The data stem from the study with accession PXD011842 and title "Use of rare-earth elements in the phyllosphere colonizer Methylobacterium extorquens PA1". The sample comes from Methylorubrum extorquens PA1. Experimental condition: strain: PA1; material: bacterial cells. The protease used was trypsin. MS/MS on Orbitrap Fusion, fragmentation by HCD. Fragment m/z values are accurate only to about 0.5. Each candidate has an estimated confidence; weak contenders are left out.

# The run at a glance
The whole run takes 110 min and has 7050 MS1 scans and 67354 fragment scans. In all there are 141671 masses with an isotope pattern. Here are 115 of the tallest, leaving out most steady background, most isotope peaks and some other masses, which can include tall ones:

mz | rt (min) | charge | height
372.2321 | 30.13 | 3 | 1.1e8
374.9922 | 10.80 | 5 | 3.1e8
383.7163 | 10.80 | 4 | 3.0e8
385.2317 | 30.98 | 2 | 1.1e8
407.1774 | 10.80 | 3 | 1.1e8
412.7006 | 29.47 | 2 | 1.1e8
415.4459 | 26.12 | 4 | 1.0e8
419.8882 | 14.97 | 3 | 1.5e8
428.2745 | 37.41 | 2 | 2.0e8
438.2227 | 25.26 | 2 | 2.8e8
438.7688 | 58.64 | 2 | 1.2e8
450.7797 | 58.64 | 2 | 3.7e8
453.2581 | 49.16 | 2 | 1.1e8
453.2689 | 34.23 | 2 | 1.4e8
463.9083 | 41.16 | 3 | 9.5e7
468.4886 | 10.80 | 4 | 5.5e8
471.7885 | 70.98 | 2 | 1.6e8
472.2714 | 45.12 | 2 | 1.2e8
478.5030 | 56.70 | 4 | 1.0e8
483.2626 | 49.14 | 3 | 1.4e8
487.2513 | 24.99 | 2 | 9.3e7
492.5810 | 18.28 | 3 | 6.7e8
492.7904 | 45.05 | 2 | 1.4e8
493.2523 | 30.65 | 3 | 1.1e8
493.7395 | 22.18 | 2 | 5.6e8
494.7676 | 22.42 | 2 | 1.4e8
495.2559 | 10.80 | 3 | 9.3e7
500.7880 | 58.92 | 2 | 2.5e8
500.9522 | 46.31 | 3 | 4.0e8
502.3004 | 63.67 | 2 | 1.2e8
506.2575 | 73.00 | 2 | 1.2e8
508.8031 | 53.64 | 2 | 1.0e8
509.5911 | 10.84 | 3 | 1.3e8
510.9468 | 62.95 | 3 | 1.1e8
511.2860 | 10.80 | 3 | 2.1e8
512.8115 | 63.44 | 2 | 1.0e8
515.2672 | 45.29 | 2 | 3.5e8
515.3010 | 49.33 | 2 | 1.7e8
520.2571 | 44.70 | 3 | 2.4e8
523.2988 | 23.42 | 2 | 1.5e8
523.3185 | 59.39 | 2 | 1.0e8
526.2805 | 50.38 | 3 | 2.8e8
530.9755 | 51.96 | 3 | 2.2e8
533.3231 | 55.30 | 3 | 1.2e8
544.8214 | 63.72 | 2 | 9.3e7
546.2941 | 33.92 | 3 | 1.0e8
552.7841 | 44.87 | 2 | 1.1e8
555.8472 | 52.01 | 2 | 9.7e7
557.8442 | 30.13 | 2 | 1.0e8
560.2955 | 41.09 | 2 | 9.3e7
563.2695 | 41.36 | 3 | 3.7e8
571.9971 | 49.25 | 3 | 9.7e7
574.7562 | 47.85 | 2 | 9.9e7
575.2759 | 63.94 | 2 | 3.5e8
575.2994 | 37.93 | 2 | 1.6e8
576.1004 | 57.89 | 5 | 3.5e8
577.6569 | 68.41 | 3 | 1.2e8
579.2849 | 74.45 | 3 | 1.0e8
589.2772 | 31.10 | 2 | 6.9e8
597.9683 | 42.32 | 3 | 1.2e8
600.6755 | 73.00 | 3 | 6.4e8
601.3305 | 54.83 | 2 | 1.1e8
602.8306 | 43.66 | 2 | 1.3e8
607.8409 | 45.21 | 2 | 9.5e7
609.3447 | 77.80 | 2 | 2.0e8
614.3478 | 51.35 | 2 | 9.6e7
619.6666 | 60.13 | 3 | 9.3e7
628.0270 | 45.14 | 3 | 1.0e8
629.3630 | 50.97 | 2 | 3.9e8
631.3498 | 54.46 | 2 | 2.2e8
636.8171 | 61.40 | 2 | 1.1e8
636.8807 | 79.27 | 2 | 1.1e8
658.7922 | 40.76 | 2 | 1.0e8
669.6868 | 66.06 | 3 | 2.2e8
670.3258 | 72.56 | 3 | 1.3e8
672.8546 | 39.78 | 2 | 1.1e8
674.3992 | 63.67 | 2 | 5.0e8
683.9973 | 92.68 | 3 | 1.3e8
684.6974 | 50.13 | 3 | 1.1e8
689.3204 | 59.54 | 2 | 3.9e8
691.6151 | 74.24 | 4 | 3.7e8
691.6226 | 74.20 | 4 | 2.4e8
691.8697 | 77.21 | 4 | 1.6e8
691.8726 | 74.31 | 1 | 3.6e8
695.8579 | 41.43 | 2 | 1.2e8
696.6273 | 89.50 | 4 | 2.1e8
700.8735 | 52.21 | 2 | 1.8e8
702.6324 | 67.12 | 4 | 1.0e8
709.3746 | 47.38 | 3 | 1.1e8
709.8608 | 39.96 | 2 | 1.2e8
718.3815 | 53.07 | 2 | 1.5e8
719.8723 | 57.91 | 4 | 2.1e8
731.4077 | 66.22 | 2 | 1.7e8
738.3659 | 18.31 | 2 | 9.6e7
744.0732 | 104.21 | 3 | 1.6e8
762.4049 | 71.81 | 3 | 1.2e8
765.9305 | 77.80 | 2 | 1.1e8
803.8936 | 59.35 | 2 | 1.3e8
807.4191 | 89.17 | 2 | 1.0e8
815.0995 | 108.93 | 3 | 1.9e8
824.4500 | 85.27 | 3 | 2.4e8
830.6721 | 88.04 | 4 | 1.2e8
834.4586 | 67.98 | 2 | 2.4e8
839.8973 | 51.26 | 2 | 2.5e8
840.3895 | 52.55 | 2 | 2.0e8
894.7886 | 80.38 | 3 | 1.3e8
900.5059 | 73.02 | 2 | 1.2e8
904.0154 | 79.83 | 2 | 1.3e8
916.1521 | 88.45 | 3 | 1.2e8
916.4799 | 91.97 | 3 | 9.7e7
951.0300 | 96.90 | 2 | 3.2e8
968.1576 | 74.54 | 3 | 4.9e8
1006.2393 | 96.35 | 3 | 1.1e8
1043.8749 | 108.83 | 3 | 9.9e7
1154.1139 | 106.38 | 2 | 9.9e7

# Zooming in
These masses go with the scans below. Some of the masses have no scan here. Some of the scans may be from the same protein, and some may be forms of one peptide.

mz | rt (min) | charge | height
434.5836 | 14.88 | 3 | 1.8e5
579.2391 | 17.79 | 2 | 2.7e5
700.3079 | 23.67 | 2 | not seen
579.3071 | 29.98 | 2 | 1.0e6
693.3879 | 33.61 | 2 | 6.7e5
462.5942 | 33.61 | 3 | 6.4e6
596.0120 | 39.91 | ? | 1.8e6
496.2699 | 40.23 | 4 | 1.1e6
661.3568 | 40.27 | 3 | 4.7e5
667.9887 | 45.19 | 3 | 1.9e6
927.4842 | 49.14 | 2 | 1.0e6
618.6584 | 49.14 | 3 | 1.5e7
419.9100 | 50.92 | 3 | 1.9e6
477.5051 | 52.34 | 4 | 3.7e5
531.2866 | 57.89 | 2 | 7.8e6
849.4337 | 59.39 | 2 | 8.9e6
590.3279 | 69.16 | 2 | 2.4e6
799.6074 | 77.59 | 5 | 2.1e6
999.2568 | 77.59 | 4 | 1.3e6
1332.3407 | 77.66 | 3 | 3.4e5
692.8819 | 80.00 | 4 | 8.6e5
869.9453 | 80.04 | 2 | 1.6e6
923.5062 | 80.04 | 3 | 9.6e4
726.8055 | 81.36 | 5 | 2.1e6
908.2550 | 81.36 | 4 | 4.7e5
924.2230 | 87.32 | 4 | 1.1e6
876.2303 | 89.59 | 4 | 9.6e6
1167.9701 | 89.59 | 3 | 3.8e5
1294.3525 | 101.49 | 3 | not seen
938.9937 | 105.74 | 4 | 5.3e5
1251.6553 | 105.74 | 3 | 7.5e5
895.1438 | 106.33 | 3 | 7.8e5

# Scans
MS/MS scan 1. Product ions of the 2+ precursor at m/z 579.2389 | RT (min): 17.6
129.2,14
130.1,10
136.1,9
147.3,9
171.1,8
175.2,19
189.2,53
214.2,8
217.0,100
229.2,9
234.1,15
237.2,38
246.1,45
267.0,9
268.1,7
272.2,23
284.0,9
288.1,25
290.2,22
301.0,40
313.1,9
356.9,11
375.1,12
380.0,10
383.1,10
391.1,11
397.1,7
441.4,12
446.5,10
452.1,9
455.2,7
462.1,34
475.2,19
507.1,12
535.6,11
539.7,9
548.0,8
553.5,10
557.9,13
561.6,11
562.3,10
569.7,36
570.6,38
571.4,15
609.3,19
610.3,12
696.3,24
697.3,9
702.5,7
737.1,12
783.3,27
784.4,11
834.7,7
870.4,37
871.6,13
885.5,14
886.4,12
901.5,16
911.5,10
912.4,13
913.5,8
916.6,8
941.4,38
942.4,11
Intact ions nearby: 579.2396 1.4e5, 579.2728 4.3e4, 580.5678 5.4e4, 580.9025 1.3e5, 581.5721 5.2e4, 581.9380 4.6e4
Candidates:
#1 SEASSSFGDDR, 0.99
Labelled peaks: {"175.2": "y1", "189.2": "a2", "217.0": "b2", "272.2": "y2-H2O", "288.1": "b3", "290.2": "y2", "375.1": "b4", "462.1": "b5 or y4", "570.6": "prec-H2O²⁺", "609.3": "y5", "696.3": "y6 or b7", "783.3": "y7", "784.4": "y7 M+1", "870.4": "y8", "941.4": "y9", "942.4": "y9 M+1"}

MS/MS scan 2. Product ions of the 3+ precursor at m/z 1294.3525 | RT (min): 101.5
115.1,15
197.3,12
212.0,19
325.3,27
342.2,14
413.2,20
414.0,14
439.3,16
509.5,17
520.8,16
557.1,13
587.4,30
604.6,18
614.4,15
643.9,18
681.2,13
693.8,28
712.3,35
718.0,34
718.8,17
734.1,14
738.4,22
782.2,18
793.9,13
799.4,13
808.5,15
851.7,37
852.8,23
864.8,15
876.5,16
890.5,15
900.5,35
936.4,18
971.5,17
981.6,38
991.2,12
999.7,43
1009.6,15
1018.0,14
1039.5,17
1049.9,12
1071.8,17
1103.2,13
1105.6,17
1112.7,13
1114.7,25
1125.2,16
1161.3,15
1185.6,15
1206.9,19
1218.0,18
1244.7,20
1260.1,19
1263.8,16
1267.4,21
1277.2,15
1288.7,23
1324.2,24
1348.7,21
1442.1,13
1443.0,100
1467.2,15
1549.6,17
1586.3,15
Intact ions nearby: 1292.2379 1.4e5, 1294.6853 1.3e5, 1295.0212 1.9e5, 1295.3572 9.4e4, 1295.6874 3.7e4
Candidates:
#1 KAAAAAEVSTVPGFLGVIESPEHAVTIADEIGYPVMIK, 0.60
Labelled peaks: {"342.2": "b4", "413.2": "b5", "587.4": "y5", "712.3": "b8", "734.1": "y20³⁺", "799.4": "b9", "900.5": "b10", "981.6": "b11-H2O", "999.7": "b11", "1267.4": "b26²⁺", "1288.7": "prec-H2O³⁺", "1348.7": "y12", "1442.1": "y27²⁺"}

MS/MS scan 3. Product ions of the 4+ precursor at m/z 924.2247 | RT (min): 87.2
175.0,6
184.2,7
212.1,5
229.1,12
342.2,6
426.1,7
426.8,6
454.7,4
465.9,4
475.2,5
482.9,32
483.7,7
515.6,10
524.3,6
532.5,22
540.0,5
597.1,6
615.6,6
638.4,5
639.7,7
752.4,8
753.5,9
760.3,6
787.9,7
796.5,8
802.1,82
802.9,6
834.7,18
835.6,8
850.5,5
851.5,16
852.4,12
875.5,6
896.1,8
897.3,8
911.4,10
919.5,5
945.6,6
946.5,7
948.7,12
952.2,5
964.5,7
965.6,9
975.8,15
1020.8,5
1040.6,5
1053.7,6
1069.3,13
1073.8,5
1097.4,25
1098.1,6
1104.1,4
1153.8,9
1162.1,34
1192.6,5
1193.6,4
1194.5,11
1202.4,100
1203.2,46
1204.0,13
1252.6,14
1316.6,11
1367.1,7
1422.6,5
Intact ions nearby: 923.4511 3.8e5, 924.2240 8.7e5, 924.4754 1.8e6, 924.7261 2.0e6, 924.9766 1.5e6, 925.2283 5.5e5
Candidates:
#1 NPPDDVNVIVEVPLGGEPIKYEMDKDAGTLVVDR, 0.99
Labelled peaks: {"175.0": "y1", "184.2": "a2", "212.1": "b2", "482.9": "b9²⁺", "532.5": "b10²⁺", "638.4": "b6", "752.4": "b7", "802.1": "y22³⁺", "851.5": "b8", "945.6": "y9", "946.5": "b9-H2O", "948.7": "y26³⁺", "964.5": "b9", "975.8": "y17²⁺", "1073.8": "y10", "1097.4": "y20²⁺", "1153.8": "y21²⁺", "1192.6": "b11", "1193.6": "b11 M+1", "1202.4": "y22²⁺", "1316.6": "y24²⁺", "1422.6": "y26²⁺"}

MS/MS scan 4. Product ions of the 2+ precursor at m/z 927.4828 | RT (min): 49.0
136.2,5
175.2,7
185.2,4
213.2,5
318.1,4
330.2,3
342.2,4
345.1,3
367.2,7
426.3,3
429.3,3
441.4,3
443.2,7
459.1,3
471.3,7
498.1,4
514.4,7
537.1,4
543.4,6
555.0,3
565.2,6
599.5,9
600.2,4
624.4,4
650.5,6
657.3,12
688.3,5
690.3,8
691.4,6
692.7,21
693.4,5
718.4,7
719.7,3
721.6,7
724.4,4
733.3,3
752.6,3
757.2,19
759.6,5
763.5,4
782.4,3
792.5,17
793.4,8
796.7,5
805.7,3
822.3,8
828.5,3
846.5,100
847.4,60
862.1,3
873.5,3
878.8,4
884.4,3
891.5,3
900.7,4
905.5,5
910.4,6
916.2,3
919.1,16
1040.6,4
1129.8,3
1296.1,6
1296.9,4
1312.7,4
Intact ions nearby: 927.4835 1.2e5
Candidates:
#1 VIEEAPSPLLDEETRR, 0.99
Labelled peaks: {"175.2": "y1", "185.2": "a2", "213.2": "b2", "342.2": "b3", "443.2": "a4", "471.3": "b4", "514.4": "a5", "599.5": "y10-H2O²⁺", "657.3": "y11²⁺", "690.3": "y5", "692.7": "y12²⁺", "757.2": "y13²⁺", "1312.7": "y11"}

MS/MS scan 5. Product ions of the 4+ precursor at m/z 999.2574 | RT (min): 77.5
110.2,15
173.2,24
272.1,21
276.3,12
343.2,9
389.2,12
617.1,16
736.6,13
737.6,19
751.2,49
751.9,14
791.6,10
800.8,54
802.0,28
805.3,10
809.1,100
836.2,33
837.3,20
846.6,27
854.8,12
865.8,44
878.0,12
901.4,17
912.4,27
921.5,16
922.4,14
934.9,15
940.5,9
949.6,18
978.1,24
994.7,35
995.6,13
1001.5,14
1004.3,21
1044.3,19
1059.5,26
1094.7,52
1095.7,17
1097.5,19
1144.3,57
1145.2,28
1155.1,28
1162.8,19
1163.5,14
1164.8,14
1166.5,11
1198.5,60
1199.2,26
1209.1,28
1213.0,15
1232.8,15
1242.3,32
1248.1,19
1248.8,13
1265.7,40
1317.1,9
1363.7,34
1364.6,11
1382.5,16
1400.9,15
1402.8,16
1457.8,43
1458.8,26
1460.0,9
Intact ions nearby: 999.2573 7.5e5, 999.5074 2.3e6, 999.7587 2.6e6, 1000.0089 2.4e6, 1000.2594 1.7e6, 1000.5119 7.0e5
Candidates:
#1 TVAVYSDADRDAVHVAMADEAVHIGPAPAAQSYLLIEK, 0.99
Labelled peaks: {"110.2": "immonium H", "173.2": "a2", "272.1": "b3", "276.3": "y2", "389.2": "y3", "617.1": "y11²⁺", "736.6": "b7", "751.2": "b14²⁺", "800.8": "b15²⁺", "809.1": "b23³⁺", "836.2": "b16²⁺", "846.6": "b24³⁺", "854.8": "y16²⁺", "865.8": "y7 or b25³⁺", "878.0": "y25³⁺", "901.4": "b17²⁺", "934.9": "y27³⁺", "994.7": "b19²⁺", "1001.5": "b30³⁺", "1004.3": "y19²⁺", "1094.7": "b21²⁺", "1097.5": "y21²⁺", "1144.3": "b22²⁺", "1162.8": "y22²⁺", "1198.5": "y23²⁺", "1213.0": "b23²⁺", "1232.8": "y11", "1248.1": "y24²⁺", "1265.7": "y36³⁺", "1363.7": "b13", "1364.6": "b13 M+1", "1400.9": "y13", "1457.8": "y14"}

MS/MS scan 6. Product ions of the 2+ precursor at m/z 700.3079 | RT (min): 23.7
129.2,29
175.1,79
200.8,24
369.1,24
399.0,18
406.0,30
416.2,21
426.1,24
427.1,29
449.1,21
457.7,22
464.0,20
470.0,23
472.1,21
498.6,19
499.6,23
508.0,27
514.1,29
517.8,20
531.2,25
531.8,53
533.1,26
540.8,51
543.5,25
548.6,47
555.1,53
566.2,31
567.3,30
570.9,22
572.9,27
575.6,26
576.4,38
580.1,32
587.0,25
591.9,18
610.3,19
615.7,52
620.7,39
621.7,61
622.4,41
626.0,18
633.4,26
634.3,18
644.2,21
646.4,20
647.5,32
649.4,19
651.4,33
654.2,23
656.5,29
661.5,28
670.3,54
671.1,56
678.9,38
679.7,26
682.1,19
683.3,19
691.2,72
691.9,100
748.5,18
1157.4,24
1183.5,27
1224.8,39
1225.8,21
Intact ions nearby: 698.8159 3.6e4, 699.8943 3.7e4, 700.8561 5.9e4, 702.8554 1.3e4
Candidates: unassigned

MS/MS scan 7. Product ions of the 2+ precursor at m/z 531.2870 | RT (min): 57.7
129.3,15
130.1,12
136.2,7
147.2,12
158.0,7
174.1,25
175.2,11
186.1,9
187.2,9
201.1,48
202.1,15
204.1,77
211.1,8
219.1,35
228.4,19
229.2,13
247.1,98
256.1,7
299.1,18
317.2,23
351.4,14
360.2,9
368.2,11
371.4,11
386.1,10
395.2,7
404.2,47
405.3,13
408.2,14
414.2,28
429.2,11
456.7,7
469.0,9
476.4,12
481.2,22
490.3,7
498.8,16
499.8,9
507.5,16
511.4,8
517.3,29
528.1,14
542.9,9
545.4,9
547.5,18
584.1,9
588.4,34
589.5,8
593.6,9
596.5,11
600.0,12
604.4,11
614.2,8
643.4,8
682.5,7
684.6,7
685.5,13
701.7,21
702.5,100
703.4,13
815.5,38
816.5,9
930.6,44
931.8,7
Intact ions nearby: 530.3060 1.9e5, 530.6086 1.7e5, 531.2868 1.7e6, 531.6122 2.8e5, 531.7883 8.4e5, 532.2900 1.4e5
Candidates:
#1 MDINAISIGK, 0.99
Labelled peaks: {"147.2": "y1", "186.1": "y2-H2O", "204.1": "y2", "219.1": "a2", "247.1": "b2", "317.2": "y3", "360.2": "b3", "404.2": "y4", "405.3": "y4 M+1", "517.3": "y5", "528.1": "b5-NH3", "545.4": "b5", "588.4": "y6", "589.5": "y6 M+1", "702.5": "y7", "703.4": "y7 M+1", "815.5": "y8", "816.5": "y8 M+1", "930.6": "y9"}

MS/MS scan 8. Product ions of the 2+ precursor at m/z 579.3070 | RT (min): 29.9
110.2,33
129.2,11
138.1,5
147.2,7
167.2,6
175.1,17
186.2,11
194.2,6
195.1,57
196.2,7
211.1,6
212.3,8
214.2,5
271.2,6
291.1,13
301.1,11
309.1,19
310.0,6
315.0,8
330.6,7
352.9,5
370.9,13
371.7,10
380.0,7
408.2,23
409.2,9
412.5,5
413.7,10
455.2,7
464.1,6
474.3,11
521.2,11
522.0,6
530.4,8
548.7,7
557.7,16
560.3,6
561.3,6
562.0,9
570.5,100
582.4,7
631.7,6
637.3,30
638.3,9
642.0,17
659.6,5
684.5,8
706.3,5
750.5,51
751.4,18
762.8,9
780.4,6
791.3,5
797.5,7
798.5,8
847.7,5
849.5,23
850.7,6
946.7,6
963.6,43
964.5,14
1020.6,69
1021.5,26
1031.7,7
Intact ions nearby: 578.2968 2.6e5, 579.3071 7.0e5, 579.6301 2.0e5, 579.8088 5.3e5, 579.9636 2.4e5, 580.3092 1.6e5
Candidates:
#1 HGNVIYLGER, 0.99
Labelled peaks: {"167.2": "a2", "175.1": "y1", "195.1": "b2", "291.1": "b3-H2O", "309.1": "b3", "408.2": "b4", "474.3": "y4", "570.5": "prec-H2O²⁺", "637.3": "y5", "638.3": "y5 M+1", "684.5": "b6", "750.5": "y6", "751.4": "y6 M+1", "780.4": "b7-NH3", "797.5": "b7", "849.5": "y7", "850.7": "y7 M+1", "963.6": "y8", "964.5": "y8 M+1", "1020.6": "y9", "1021.5": "y9 M+1"}

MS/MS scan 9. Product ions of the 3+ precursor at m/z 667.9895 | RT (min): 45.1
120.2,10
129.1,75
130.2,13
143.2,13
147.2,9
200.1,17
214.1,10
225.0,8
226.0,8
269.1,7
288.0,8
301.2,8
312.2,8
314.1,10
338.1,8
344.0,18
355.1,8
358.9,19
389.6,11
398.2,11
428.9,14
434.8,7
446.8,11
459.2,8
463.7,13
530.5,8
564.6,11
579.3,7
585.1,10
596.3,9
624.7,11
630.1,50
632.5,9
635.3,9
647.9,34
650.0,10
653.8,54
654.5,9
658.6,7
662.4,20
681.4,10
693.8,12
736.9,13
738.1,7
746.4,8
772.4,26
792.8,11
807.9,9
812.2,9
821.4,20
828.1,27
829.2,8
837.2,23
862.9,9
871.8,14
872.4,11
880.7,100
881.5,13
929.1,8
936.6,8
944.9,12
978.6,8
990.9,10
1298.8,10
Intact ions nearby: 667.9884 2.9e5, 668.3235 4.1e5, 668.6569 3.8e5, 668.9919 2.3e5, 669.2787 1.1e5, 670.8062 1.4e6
Candidates:
#1 [Carbamyl]-AKSEASSSFGDDRVFVEK, 0.85
Labelled peaks: {"120.2": "immonium F", "129.1": "y1-H2O", "147.2": "y1", "225.0": "b2-H2O", "226.0": "b2-NH3", "312.2": "b3-H2O", "446.8": "y7²⁺", "459.2": "b4", "630.1": "y17³⁺", "650.0": "y11²⁺", "693.8": "y12²⁺", "736.9": "y13²⁺", "772.4": "y14²⁺", "828.1": "y15-H2O²⁺", "837.2": "y15²⁺", "880.7": "y16²⁺", "944.9": "y17²⁺"}

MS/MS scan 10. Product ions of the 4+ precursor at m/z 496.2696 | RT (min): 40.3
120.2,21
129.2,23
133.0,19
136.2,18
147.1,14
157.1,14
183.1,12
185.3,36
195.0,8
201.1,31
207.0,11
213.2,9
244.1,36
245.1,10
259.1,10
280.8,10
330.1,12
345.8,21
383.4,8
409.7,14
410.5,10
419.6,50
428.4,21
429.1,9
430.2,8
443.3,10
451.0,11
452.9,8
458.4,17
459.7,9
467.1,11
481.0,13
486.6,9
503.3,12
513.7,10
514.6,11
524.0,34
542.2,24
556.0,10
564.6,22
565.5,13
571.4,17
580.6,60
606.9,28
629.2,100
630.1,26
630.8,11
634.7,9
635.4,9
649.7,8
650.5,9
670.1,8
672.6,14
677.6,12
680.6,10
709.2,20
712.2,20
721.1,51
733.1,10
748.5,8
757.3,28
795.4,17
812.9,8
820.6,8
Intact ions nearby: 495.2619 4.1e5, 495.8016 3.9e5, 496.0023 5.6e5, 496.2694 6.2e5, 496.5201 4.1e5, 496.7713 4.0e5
Candidates:
#1 VIEEAPSPLLDEETRRK, 0.99
Labelled peaks: {"147.1": "y1", "185.3": "a2", "213.2": "b2", "419.6": "y10³⁺", "524.0": "y8²⁺", "580.6": "y9²⁺", "629.2": "y10²⁺", "672.6": "y11²⁺", "712.2": "b13²⁺ or y12-H2O²⁺", "721.1": "y12²⁺"}

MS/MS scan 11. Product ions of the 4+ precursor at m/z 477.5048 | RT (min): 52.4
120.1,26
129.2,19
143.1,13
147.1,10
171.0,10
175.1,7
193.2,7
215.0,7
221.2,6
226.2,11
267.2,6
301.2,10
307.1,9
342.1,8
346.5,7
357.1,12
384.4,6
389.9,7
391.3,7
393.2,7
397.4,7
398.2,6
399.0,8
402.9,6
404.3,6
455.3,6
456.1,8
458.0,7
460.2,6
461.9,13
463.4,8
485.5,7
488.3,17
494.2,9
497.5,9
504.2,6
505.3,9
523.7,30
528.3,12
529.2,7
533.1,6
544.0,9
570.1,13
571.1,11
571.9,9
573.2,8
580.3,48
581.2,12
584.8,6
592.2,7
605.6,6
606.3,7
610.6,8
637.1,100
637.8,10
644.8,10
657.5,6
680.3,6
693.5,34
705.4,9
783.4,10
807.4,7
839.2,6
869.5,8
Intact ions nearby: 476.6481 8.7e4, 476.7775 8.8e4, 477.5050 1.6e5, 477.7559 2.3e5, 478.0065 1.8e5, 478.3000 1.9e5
Candidates:
#1 MFDKILIANRGEIAC[Carbamidomethyl]R, 0.99
Labelled peaks: {"120.1": "immonium F", "175.1": "y1", "488.3": "y8²⁺", "494.2": "a4", "504.2": "b4-H2O", "505.3": "b4-NH3 or y13³⁺", "523.7": "y9²⁺ or b9²⁺", "580.3": "y10²⁺", "637.1": "y11²⁺", "693.5": "y12²⁺", "705.4": "y6"}

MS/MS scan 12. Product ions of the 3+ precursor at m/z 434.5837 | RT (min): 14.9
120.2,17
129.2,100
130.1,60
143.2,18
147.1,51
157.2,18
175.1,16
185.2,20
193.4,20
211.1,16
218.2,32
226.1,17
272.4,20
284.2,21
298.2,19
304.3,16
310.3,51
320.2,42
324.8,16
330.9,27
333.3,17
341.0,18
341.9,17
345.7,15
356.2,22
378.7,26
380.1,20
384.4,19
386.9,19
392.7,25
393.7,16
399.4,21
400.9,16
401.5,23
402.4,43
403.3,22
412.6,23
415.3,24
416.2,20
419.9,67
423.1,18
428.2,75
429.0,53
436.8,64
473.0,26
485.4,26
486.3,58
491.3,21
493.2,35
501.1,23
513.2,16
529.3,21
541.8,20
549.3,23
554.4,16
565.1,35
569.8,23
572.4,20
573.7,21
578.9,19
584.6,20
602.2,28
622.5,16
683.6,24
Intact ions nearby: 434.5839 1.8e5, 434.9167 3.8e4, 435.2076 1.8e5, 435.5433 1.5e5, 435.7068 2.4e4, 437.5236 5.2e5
Candidates:
#1 RKMGEQAVALAK, 0.99
Labelled peaks: {"129.2": "a1 or y1-H2O", "143.2": "b2²⁺", "147.1": "y1", "218.2": "y2", "402.4": "y4", "415.3": "y8²⁺", "486.3": "b9²⁺", "501.1": "y5", "572.4": "y6", "602.2": "b5"}

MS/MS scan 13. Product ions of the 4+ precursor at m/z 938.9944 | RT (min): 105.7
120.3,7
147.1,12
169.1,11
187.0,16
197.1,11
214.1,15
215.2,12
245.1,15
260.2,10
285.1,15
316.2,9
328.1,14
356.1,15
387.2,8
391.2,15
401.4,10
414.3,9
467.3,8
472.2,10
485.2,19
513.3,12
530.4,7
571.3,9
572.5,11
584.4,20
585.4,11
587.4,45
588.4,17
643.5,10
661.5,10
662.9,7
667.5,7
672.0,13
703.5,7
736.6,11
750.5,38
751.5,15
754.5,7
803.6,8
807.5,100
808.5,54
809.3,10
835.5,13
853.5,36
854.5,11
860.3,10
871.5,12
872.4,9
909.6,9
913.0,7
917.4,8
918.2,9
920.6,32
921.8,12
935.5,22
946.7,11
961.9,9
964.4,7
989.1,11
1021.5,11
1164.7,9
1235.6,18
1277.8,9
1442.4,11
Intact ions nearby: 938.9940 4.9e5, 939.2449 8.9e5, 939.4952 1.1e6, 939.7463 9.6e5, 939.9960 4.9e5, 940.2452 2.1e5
Candidates:
#1 AAAAAEVSTVPGFLGVIESPEHAVTIADEIGYPVMIK, 0.90
Labelled peaks: {"120.3": "immonium F", "147.1": "y1", "214.1": "b3", "260.2": "y2", "285.1": "b4", "356.1": "b5", "391.2": "y3", "467.3": "b6-H2O", "472.2": "y4-H2O", "485.2": "b6", "584.4": "b7", "587.4": "y5", "588.4": "y5 M+1", "750.5": "y6", "751.5": "y6 M+1", "754.5": "b9-H2O", "807.5": "y7", "808.5": "y7 M+1", "853.5": "b10-H2O", "854.5": "b10-H2O M+1", "871.5": "b10", "920.6": "y8", "921.8": "y8 M+1", "1164.7": "y10", "1235.6": "y11"}

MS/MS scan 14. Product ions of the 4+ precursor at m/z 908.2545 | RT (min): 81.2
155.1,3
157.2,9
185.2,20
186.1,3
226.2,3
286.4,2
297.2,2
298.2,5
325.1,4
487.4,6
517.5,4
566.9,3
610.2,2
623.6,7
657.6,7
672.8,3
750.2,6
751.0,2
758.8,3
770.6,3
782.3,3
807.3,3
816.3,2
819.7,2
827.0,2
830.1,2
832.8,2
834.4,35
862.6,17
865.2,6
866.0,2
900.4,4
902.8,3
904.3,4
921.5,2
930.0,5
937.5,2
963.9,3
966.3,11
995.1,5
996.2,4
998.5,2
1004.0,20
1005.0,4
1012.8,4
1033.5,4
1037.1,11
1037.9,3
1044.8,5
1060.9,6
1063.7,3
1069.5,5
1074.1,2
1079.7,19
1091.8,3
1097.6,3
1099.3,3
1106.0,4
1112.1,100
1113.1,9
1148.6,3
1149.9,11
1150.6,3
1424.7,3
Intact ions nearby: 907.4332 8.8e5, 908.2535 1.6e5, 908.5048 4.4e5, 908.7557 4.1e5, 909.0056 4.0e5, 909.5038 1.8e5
Candidates:
#1 AIIPGAVISVRPVGVLVMEDDGGEDEKIIAVPSRK, 0.90
Labelled peaks: {"157.2": "a2", "185.2": "b2", "298.2": "b3", "487.4": "y4", "657.6": "y6", "770.6": "y7", "921.5": "b10", "966.3": "y27³⁺", "995.1": "y18²⁺", "1044.8": "y19²⁺", "1079.7": "y31³⁺", "1150.6": "y21²⁺"}

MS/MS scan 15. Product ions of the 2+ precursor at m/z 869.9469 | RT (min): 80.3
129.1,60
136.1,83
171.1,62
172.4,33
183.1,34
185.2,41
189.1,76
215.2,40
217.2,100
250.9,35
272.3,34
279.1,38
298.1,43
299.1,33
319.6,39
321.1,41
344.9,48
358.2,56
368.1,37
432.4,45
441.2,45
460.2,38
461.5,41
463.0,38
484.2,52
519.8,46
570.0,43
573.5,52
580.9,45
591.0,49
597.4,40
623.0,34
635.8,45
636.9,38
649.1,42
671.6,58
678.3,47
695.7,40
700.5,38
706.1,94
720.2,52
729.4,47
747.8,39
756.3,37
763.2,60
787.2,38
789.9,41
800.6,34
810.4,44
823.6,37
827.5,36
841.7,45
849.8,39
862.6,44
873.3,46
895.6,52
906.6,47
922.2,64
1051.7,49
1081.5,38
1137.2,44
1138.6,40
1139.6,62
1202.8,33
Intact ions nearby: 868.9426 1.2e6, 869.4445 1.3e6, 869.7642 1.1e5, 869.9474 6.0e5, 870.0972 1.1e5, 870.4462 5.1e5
Candidates: unidentified

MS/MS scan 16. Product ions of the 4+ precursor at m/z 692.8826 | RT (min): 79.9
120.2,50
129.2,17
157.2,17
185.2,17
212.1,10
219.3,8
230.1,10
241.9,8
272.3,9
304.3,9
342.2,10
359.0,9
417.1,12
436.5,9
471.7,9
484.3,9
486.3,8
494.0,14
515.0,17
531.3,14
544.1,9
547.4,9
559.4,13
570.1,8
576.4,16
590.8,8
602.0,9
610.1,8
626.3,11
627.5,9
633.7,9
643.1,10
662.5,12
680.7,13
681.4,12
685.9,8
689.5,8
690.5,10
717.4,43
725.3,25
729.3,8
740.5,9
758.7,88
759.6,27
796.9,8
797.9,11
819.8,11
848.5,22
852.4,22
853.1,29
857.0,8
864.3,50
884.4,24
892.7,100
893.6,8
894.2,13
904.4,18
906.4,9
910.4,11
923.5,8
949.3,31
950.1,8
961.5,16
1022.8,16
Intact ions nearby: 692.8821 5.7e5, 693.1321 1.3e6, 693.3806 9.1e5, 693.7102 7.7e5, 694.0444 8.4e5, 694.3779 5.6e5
Candidates:
#1 ALAEAGIVFIGPNPGAIAAMGDKIESKK, 0.90
Labelled peaks: {"120.2": "immonium F", "185.2": "b2", "626.3": "b7", "725.3": "b8", "758.7": "y15²⁺", "864.3": "y17²⁺", "892.7": "y18²⁺", "904.4": "y8", "949.3": "y19²⁺", "961.5": "b21²⁺", "1022.8": "y20²⁺"}

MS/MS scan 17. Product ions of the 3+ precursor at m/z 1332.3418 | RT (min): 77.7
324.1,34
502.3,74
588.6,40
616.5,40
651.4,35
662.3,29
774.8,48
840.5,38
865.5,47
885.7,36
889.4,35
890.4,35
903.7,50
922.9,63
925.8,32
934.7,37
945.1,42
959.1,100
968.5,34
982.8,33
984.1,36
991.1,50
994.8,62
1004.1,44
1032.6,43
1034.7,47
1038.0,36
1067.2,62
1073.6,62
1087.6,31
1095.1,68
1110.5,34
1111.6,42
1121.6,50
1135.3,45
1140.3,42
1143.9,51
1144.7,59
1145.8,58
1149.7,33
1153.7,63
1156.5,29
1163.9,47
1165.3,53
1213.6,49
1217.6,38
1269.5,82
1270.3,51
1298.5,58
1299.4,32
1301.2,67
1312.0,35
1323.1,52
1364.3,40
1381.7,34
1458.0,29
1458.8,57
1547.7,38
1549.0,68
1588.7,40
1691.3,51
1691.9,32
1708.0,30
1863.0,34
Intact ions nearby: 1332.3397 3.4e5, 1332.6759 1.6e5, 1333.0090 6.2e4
Candidates: not identified

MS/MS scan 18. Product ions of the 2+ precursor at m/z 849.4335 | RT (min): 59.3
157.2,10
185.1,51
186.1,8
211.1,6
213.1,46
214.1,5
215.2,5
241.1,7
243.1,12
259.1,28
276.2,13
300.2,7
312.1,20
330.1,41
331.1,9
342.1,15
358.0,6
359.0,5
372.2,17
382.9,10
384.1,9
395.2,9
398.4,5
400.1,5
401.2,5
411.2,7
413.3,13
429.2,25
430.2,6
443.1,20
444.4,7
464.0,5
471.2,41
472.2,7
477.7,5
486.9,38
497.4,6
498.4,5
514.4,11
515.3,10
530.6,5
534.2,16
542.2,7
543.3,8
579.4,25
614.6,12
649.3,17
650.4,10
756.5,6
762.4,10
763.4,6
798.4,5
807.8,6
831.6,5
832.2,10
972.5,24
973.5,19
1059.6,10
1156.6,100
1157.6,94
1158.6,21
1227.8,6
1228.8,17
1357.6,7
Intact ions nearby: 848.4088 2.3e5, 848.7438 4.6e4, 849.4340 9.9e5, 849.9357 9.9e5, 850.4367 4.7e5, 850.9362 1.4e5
Against scan 4, this peptide measures about 156.10 Da lighter. Shared peaks include scan 4's b2, b3 and b4. Moved by the same mass, divided by the ion's charge: scan 4's y5 to 534.2 (y4 here), y11 to 1156.6 (y10 here), y12²⁺ to 614.6 (y11²⁺ here).
Candidates:
#1 VIEEAPSPLLDEETR, 0.99
Labelled peaks: {"185.1": "a2", "213.1": "b2", "259.1": "y2-NH3", "276.2": "y2", "342.1": "b3", "471.2": "b4", "472.2": "b4 M+1", "486.9": "y8²⁺", "534.2": "y4", "542.2": "b5", "614.6": "y11²⁺", "649.3": "y5", "762.4": "y6", "763.4": "y6 M+1", "972.5": "y8", "973.5": "y8 M+1", "1059.6": "y9", "1156.6": "y10"}

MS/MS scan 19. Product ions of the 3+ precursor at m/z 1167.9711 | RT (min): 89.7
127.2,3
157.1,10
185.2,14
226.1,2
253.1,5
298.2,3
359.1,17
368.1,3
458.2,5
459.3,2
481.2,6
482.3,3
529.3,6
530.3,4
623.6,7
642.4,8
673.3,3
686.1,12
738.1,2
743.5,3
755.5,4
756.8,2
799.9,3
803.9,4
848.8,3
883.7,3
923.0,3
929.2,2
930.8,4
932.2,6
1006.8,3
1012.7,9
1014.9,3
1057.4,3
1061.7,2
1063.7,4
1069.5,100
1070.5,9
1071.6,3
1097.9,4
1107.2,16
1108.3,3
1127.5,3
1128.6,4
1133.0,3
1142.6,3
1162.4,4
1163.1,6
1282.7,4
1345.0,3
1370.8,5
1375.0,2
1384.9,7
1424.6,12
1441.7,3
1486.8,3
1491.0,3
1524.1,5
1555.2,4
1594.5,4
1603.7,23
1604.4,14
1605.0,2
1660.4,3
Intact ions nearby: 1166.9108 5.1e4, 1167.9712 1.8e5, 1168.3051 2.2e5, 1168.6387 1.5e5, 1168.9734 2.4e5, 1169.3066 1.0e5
Against scan 14, this peptide measures about 128.10 Da lighter. Shared peaks include that scan's b2 and b3. Shifted by that mass: that scan's y4 to 359.1 (y3 here), y6 to 529.3 (y5 here), y7 to 642.4 (y6 here).
Candidates:
#1 AIIPGAVISVRPVGVLVMEDDGGEDEKIIAVPSR, 0.90
Labelled peaks: {"157.1": "a2 or y1-H2O", "185.2": "b2", "298.2": "b3", "359.1": "y3", "458.2": "y4", "529.3": "y5", "642.4": "y6", "755.5": "y7", "883.7": "y8", "1012.7": "y9", "1127.5": "y10", "1370.8": "y13"}

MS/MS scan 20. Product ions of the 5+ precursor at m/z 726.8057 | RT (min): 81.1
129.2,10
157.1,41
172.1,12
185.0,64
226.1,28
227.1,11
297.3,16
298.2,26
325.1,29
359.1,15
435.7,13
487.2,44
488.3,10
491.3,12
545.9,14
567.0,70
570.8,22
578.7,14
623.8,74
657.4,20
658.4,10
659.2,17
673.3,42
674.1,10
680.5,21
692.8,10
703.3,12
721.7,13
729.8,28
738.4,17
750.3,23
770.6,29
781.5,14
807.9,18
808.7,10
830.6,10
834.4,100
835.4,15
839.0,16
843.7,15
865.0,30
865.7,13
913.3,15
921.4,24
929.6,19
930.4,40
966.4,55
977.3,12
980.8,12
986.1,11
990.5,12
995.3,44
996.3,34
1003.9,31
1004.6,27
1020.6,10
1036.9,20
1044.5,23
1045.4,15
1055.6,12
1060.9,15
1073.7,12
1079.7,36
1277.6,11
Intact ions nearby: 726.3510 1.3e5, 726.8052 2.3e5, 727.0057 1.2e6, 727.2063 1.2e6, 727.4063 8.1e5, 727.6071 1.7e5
Same neutral mass as scan 14, in a different charge state and at about the same time. Shared peaks include that scan's b2, b3, y4, y6, y7, y18²⁺, y19²⁺ and y31³⁺.
Candidates:
#1 AIIPGAVISVRPVGVLVMEDDGGEDEKIIAVPSRK, 0.99
Labelled peaks: {"157.1": "a2", "185.0": "b2", "298.2": "b3", "487.2": "y4", "488.3": "y4 M+1", "570.8": "y10²⁺", "657.4": "y6", "658.4": "y6 M+1", "770.6": "y7", "865.0": "y16²⁺", "929.6": "y17²⁺", "995.3": "y18²⁺", "1003.9": "y28³⁺", "1044.5": "y19²⁺", "1079.7": "y31³⁺", "1277.6": "y24²⁺"}

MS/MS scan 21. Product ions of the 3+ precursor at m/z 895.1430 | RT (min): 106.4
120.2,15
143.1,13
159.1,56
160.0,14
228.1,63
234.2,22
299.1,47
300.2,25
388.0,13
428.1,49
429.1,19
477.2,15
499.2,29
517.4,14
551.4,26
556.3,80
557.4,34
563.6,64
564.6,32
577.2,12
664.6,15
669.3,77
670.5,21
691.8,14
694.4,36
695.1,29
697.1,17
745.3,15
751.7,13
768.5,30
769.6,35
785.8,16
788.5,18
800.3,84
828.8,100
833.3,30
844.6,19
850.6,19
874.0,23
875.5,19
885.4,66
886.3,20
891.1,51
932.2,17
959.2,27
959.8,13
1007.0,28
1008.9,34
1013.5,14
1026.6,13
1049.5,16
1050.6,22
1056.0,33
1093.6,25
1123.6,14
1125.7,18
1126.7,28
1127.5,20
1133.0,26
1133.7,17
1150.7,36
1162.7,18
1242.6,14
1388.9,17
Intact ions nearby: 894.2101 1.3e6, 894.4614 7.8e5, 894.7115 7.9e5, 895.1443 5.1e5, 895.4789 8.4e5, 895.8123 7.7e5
Candidates:
#1 [Carbamyl]-ALAEAGIVFIGPNPGAIAAMGDKIESK, 0.90
Labelled peaks: {"228.1": "b2", "234.2": "y2", "299.1": "b3", "428.1": "b4", "429.1": "b4 M+1", "499.2": "b5", "556.3": "b6", "557.4": "b6 M+1", "669.3": "b7", "670.5": "b7 M+1", "694.4": "y14²⁺", "751.7": "y15²⁺", "768.5": "b8", "800.3": "y16²⁺", "828.8": "y17²⁺", "844.6": "b18-H2O²⁺", "885.4": "y18²⁺", "1049.5": "y10", "1162.7": "y11"}

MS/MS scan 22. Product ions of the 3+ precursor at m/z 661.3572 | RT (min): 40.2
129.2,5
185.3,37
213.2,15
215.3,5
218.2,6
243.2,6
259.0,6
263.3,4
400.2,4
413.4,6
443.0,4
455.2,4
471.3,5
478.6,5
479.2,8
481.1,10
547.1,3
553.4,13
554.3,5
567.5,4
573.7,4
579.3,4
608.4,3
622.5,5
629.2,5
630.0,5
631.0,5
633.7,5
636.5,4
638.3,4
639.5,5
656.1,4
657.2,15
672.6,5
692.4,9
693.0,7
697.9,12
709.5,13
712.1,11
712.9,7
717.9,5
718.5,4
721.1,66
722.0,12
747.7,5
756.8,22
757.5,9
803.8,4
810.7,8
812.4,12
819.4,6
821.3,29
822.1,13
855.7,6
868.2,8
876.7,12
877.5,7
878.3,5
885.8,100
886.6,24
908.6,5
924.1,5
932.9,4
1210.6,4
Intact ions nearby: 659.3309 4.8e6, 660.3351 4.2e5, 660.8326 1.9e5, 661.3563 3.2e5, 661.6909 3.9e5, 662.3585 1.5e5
Relative to scan 4, this peptide measures about 128.10 Da heavier. Recurring here: scan 4's b2 and b4. Shifted by that mass, divided by the ion's charge: scan 4's y11²⁺ to 721.1 (y12²⁺ here), y12²⁺ to 756.8 (y13²⁺ here), y13²⁺ to 821.3 (y14²⁺ here).
Candidates:
#1 VIEEAPSPLLDEETRRK, 0.90
Labelled peaks: {"185.3": "a2", "213.2": "b2", "471.3": "b4", "481.1": "y12³⁺", "712.1": "b13²⁺ or y12-H2O²⁺", "721.1": "y12²⁺", "756.8": "y13²⁺", "812.4": "y14-NH3²⁺ or y14-H2O²⁺", "821.3": "y14²⁺", "876.7": "y15-H2O²⁺", "885.8": "y15²⁺"}

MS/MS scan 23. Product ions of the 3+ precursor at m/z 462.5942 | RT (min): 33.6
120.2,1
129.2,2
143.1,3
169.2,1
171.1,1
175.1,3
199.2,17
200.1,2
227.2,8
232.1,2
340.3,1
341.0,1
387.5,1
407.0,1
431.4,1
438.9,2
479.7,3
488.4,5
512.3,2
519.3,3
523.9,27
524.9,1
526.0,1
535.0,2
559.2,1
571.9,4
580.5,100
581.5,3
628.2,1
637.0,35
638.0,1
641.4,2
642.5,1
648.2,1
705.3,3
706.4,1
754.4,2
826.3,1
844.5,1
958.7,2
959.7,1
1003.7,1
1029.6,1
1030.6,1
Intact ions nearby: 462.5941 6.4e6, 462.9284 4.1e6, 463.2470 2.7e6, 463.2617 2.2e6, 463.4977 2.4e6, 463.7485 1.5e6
Relative to scan 11, this peptide measures about 521.23 Da lighter. Shared peaks include scan 11's y1, y6, y8²⁺, y10²⁺ and y11²⁺.
Candidates:
#1 ILIANRGEIAC[Carbamidomethyl]R, 0.99
Labelled peaks: {"175.1": "y1", "199.2": "a2", "227.2": "b2", "488.4": "y8²⁺", "519.3": "y4", "523.9": "y9²⁺", "580.5": "y10²⁺", "637.0": "y11²⁺", "705.3": "y6", "706.4": "y6 M+1"}

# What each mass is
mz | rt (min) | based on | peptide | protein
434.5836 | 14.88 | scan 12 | RKMGEQAVALAK | propionyl-CoA carboxylase (B7KT29)
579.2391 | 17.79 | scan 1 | SEASSSFGDDR | propionyl-CoA carboxylase (B7KT29)
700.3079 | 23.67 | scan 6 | unknown | -
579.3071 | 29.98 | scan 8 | HGNVIYLGER | propionyl-CoA carboxylase (B7KT29)
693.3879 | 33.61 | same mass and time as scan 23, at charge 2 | ILIANRGEIAC[Carbamidomethyl]R | propionyl-CoA carboxylase (B7KT29)
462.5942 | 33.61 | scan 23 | ILIANRGEIAC[Carbamidomethyl]R | propionyl-CoA carboxylase (B7KT29)
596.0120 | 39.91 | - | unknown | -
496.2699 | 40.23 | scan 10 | VIEEAPSPLLDEETRRK | propionyl-CoA carboxylase (B7KT29)
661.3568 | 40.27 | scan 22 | VIEEAPSPLLDEETRRK | propionyl-CoA carboxylase (B7KT29)
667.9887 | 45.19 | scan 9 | [Carbamyl]-AKSEASSSFGDDRVFVEK | propionyl-CoA carboxylase (B7KT29)
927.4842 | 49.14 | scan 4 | VIEEAPSPLLDEETRR | propionyl-CoA carboxylase (B7KT29)
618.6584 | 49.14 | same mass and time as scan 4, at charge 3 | VIEEAPSPLLDEETRR | propionyl-CoA carboxylase (B7KT29)
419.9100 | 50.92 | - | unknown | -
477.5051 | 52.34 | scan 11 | MFDKILIANRGEIAC[Carbamidomethyl]R | propionyl-CoA carboxylase (B7KT29)
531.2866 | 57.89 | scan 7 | MDINAISIGK | ppa
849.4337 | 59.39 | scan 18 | VIEEAPSPLLDEETR | propionyl-CoA carboxylase (B7KT29)
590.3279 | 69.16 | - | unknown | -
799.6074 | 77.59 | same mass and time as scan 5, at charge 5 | TVAVYSDADRDAVHVAMADEAVHIGPAPAAQSYLLIEK | propionyl-CoA carboxylase (B7KT29)
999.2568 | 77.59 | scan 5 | TVAVYSDADRDAVHVAMADEAVHIGPAPAAQSYLLIEK | propionyl-CoA carboxylase (B7KT29)
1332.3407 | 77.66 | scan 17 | unknown | -
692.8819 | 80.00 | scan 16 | ALAEAGIVFIGPNPGAIAAMGDKIESKK | propionyl-CoA carboxylase (B7KT29)
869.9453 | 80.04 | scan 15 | unknown | -
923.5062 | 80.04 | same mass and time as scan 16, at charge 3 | ALAEAGIVFIGPNPGAIAAMGDKIESKK | propionyl-CoA carboxylase (B7KT29)
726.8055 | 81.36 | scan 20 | AIIPGAVISVRPVGVLVMEDDGGEDEKIIAVPSRK | ppa
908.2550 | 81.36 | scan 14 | AIIPGAVISVRPVGVLVMEDDGGEDEKIIAVPSRK | ppa
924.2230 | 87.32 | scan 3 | NPPDDVNVIVEVPLGGEPIKYEMDKDAGTLVVDR | ppa
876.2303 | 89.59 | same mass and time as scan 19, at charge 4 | AIIPGAVISVRPVGVLVMEDDGGEDEKIIAVPSR | ppa
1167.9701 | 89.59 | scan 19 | AIIPGAVISVRPVGVLVMEDDGGEDEKIIAVPSR | ppa
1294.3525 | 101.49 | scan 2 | KAAAAAEVSTVPGFLGVIESPEHAVTIADEIGYPVMIK (uncertain) | propionyl-CoA carboxylase (B7KT29) (or a close relative), if the peptide is right
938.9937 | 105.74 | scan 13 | AAAAAEVSTVPGFLGVIESPEHAVTIADEIGYPVMIK | propionyl-CoA carboxylase (B7KT29) (or a close relative)
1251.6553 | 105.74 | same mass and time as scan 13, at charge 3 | AAAAAEVSTVPGFLGVIESPEHAVTIADEIGYPVMIK | propionyl-CoA carboxylase (B7KT29) (or a close relative)
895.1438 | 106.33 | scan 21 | [Carbamyl]-ALAEAGIVFIGPNPGAIAAMGDKIESK | propionyl-CoA carboxylase (B7KT29)

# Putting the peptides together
- Scans 1, 4, 5, 8, 9, 10, 11, 12, 13, 16, 18, 21, 22 and 23: 13 peptides of propionyl-CoA carboxylase (Mchl_3221, B7KT29, Methylorubrum extorquens). These scans cover residues 1-16, 28-65, 94-158, 184-201, 218-227 and 238-264 of its 667 residues. 1 of the peptides could also come from a close relative. Scan 2 may belong here too.
- Scans 3, 7, 14, 19 and 20: 4 peptides of Inorganic pyrophosphatase (ppa, A0A1S1P3D7, Methylorubrum extorquens). These scans cover residues 1-44 and 79-113 of its 179 residues.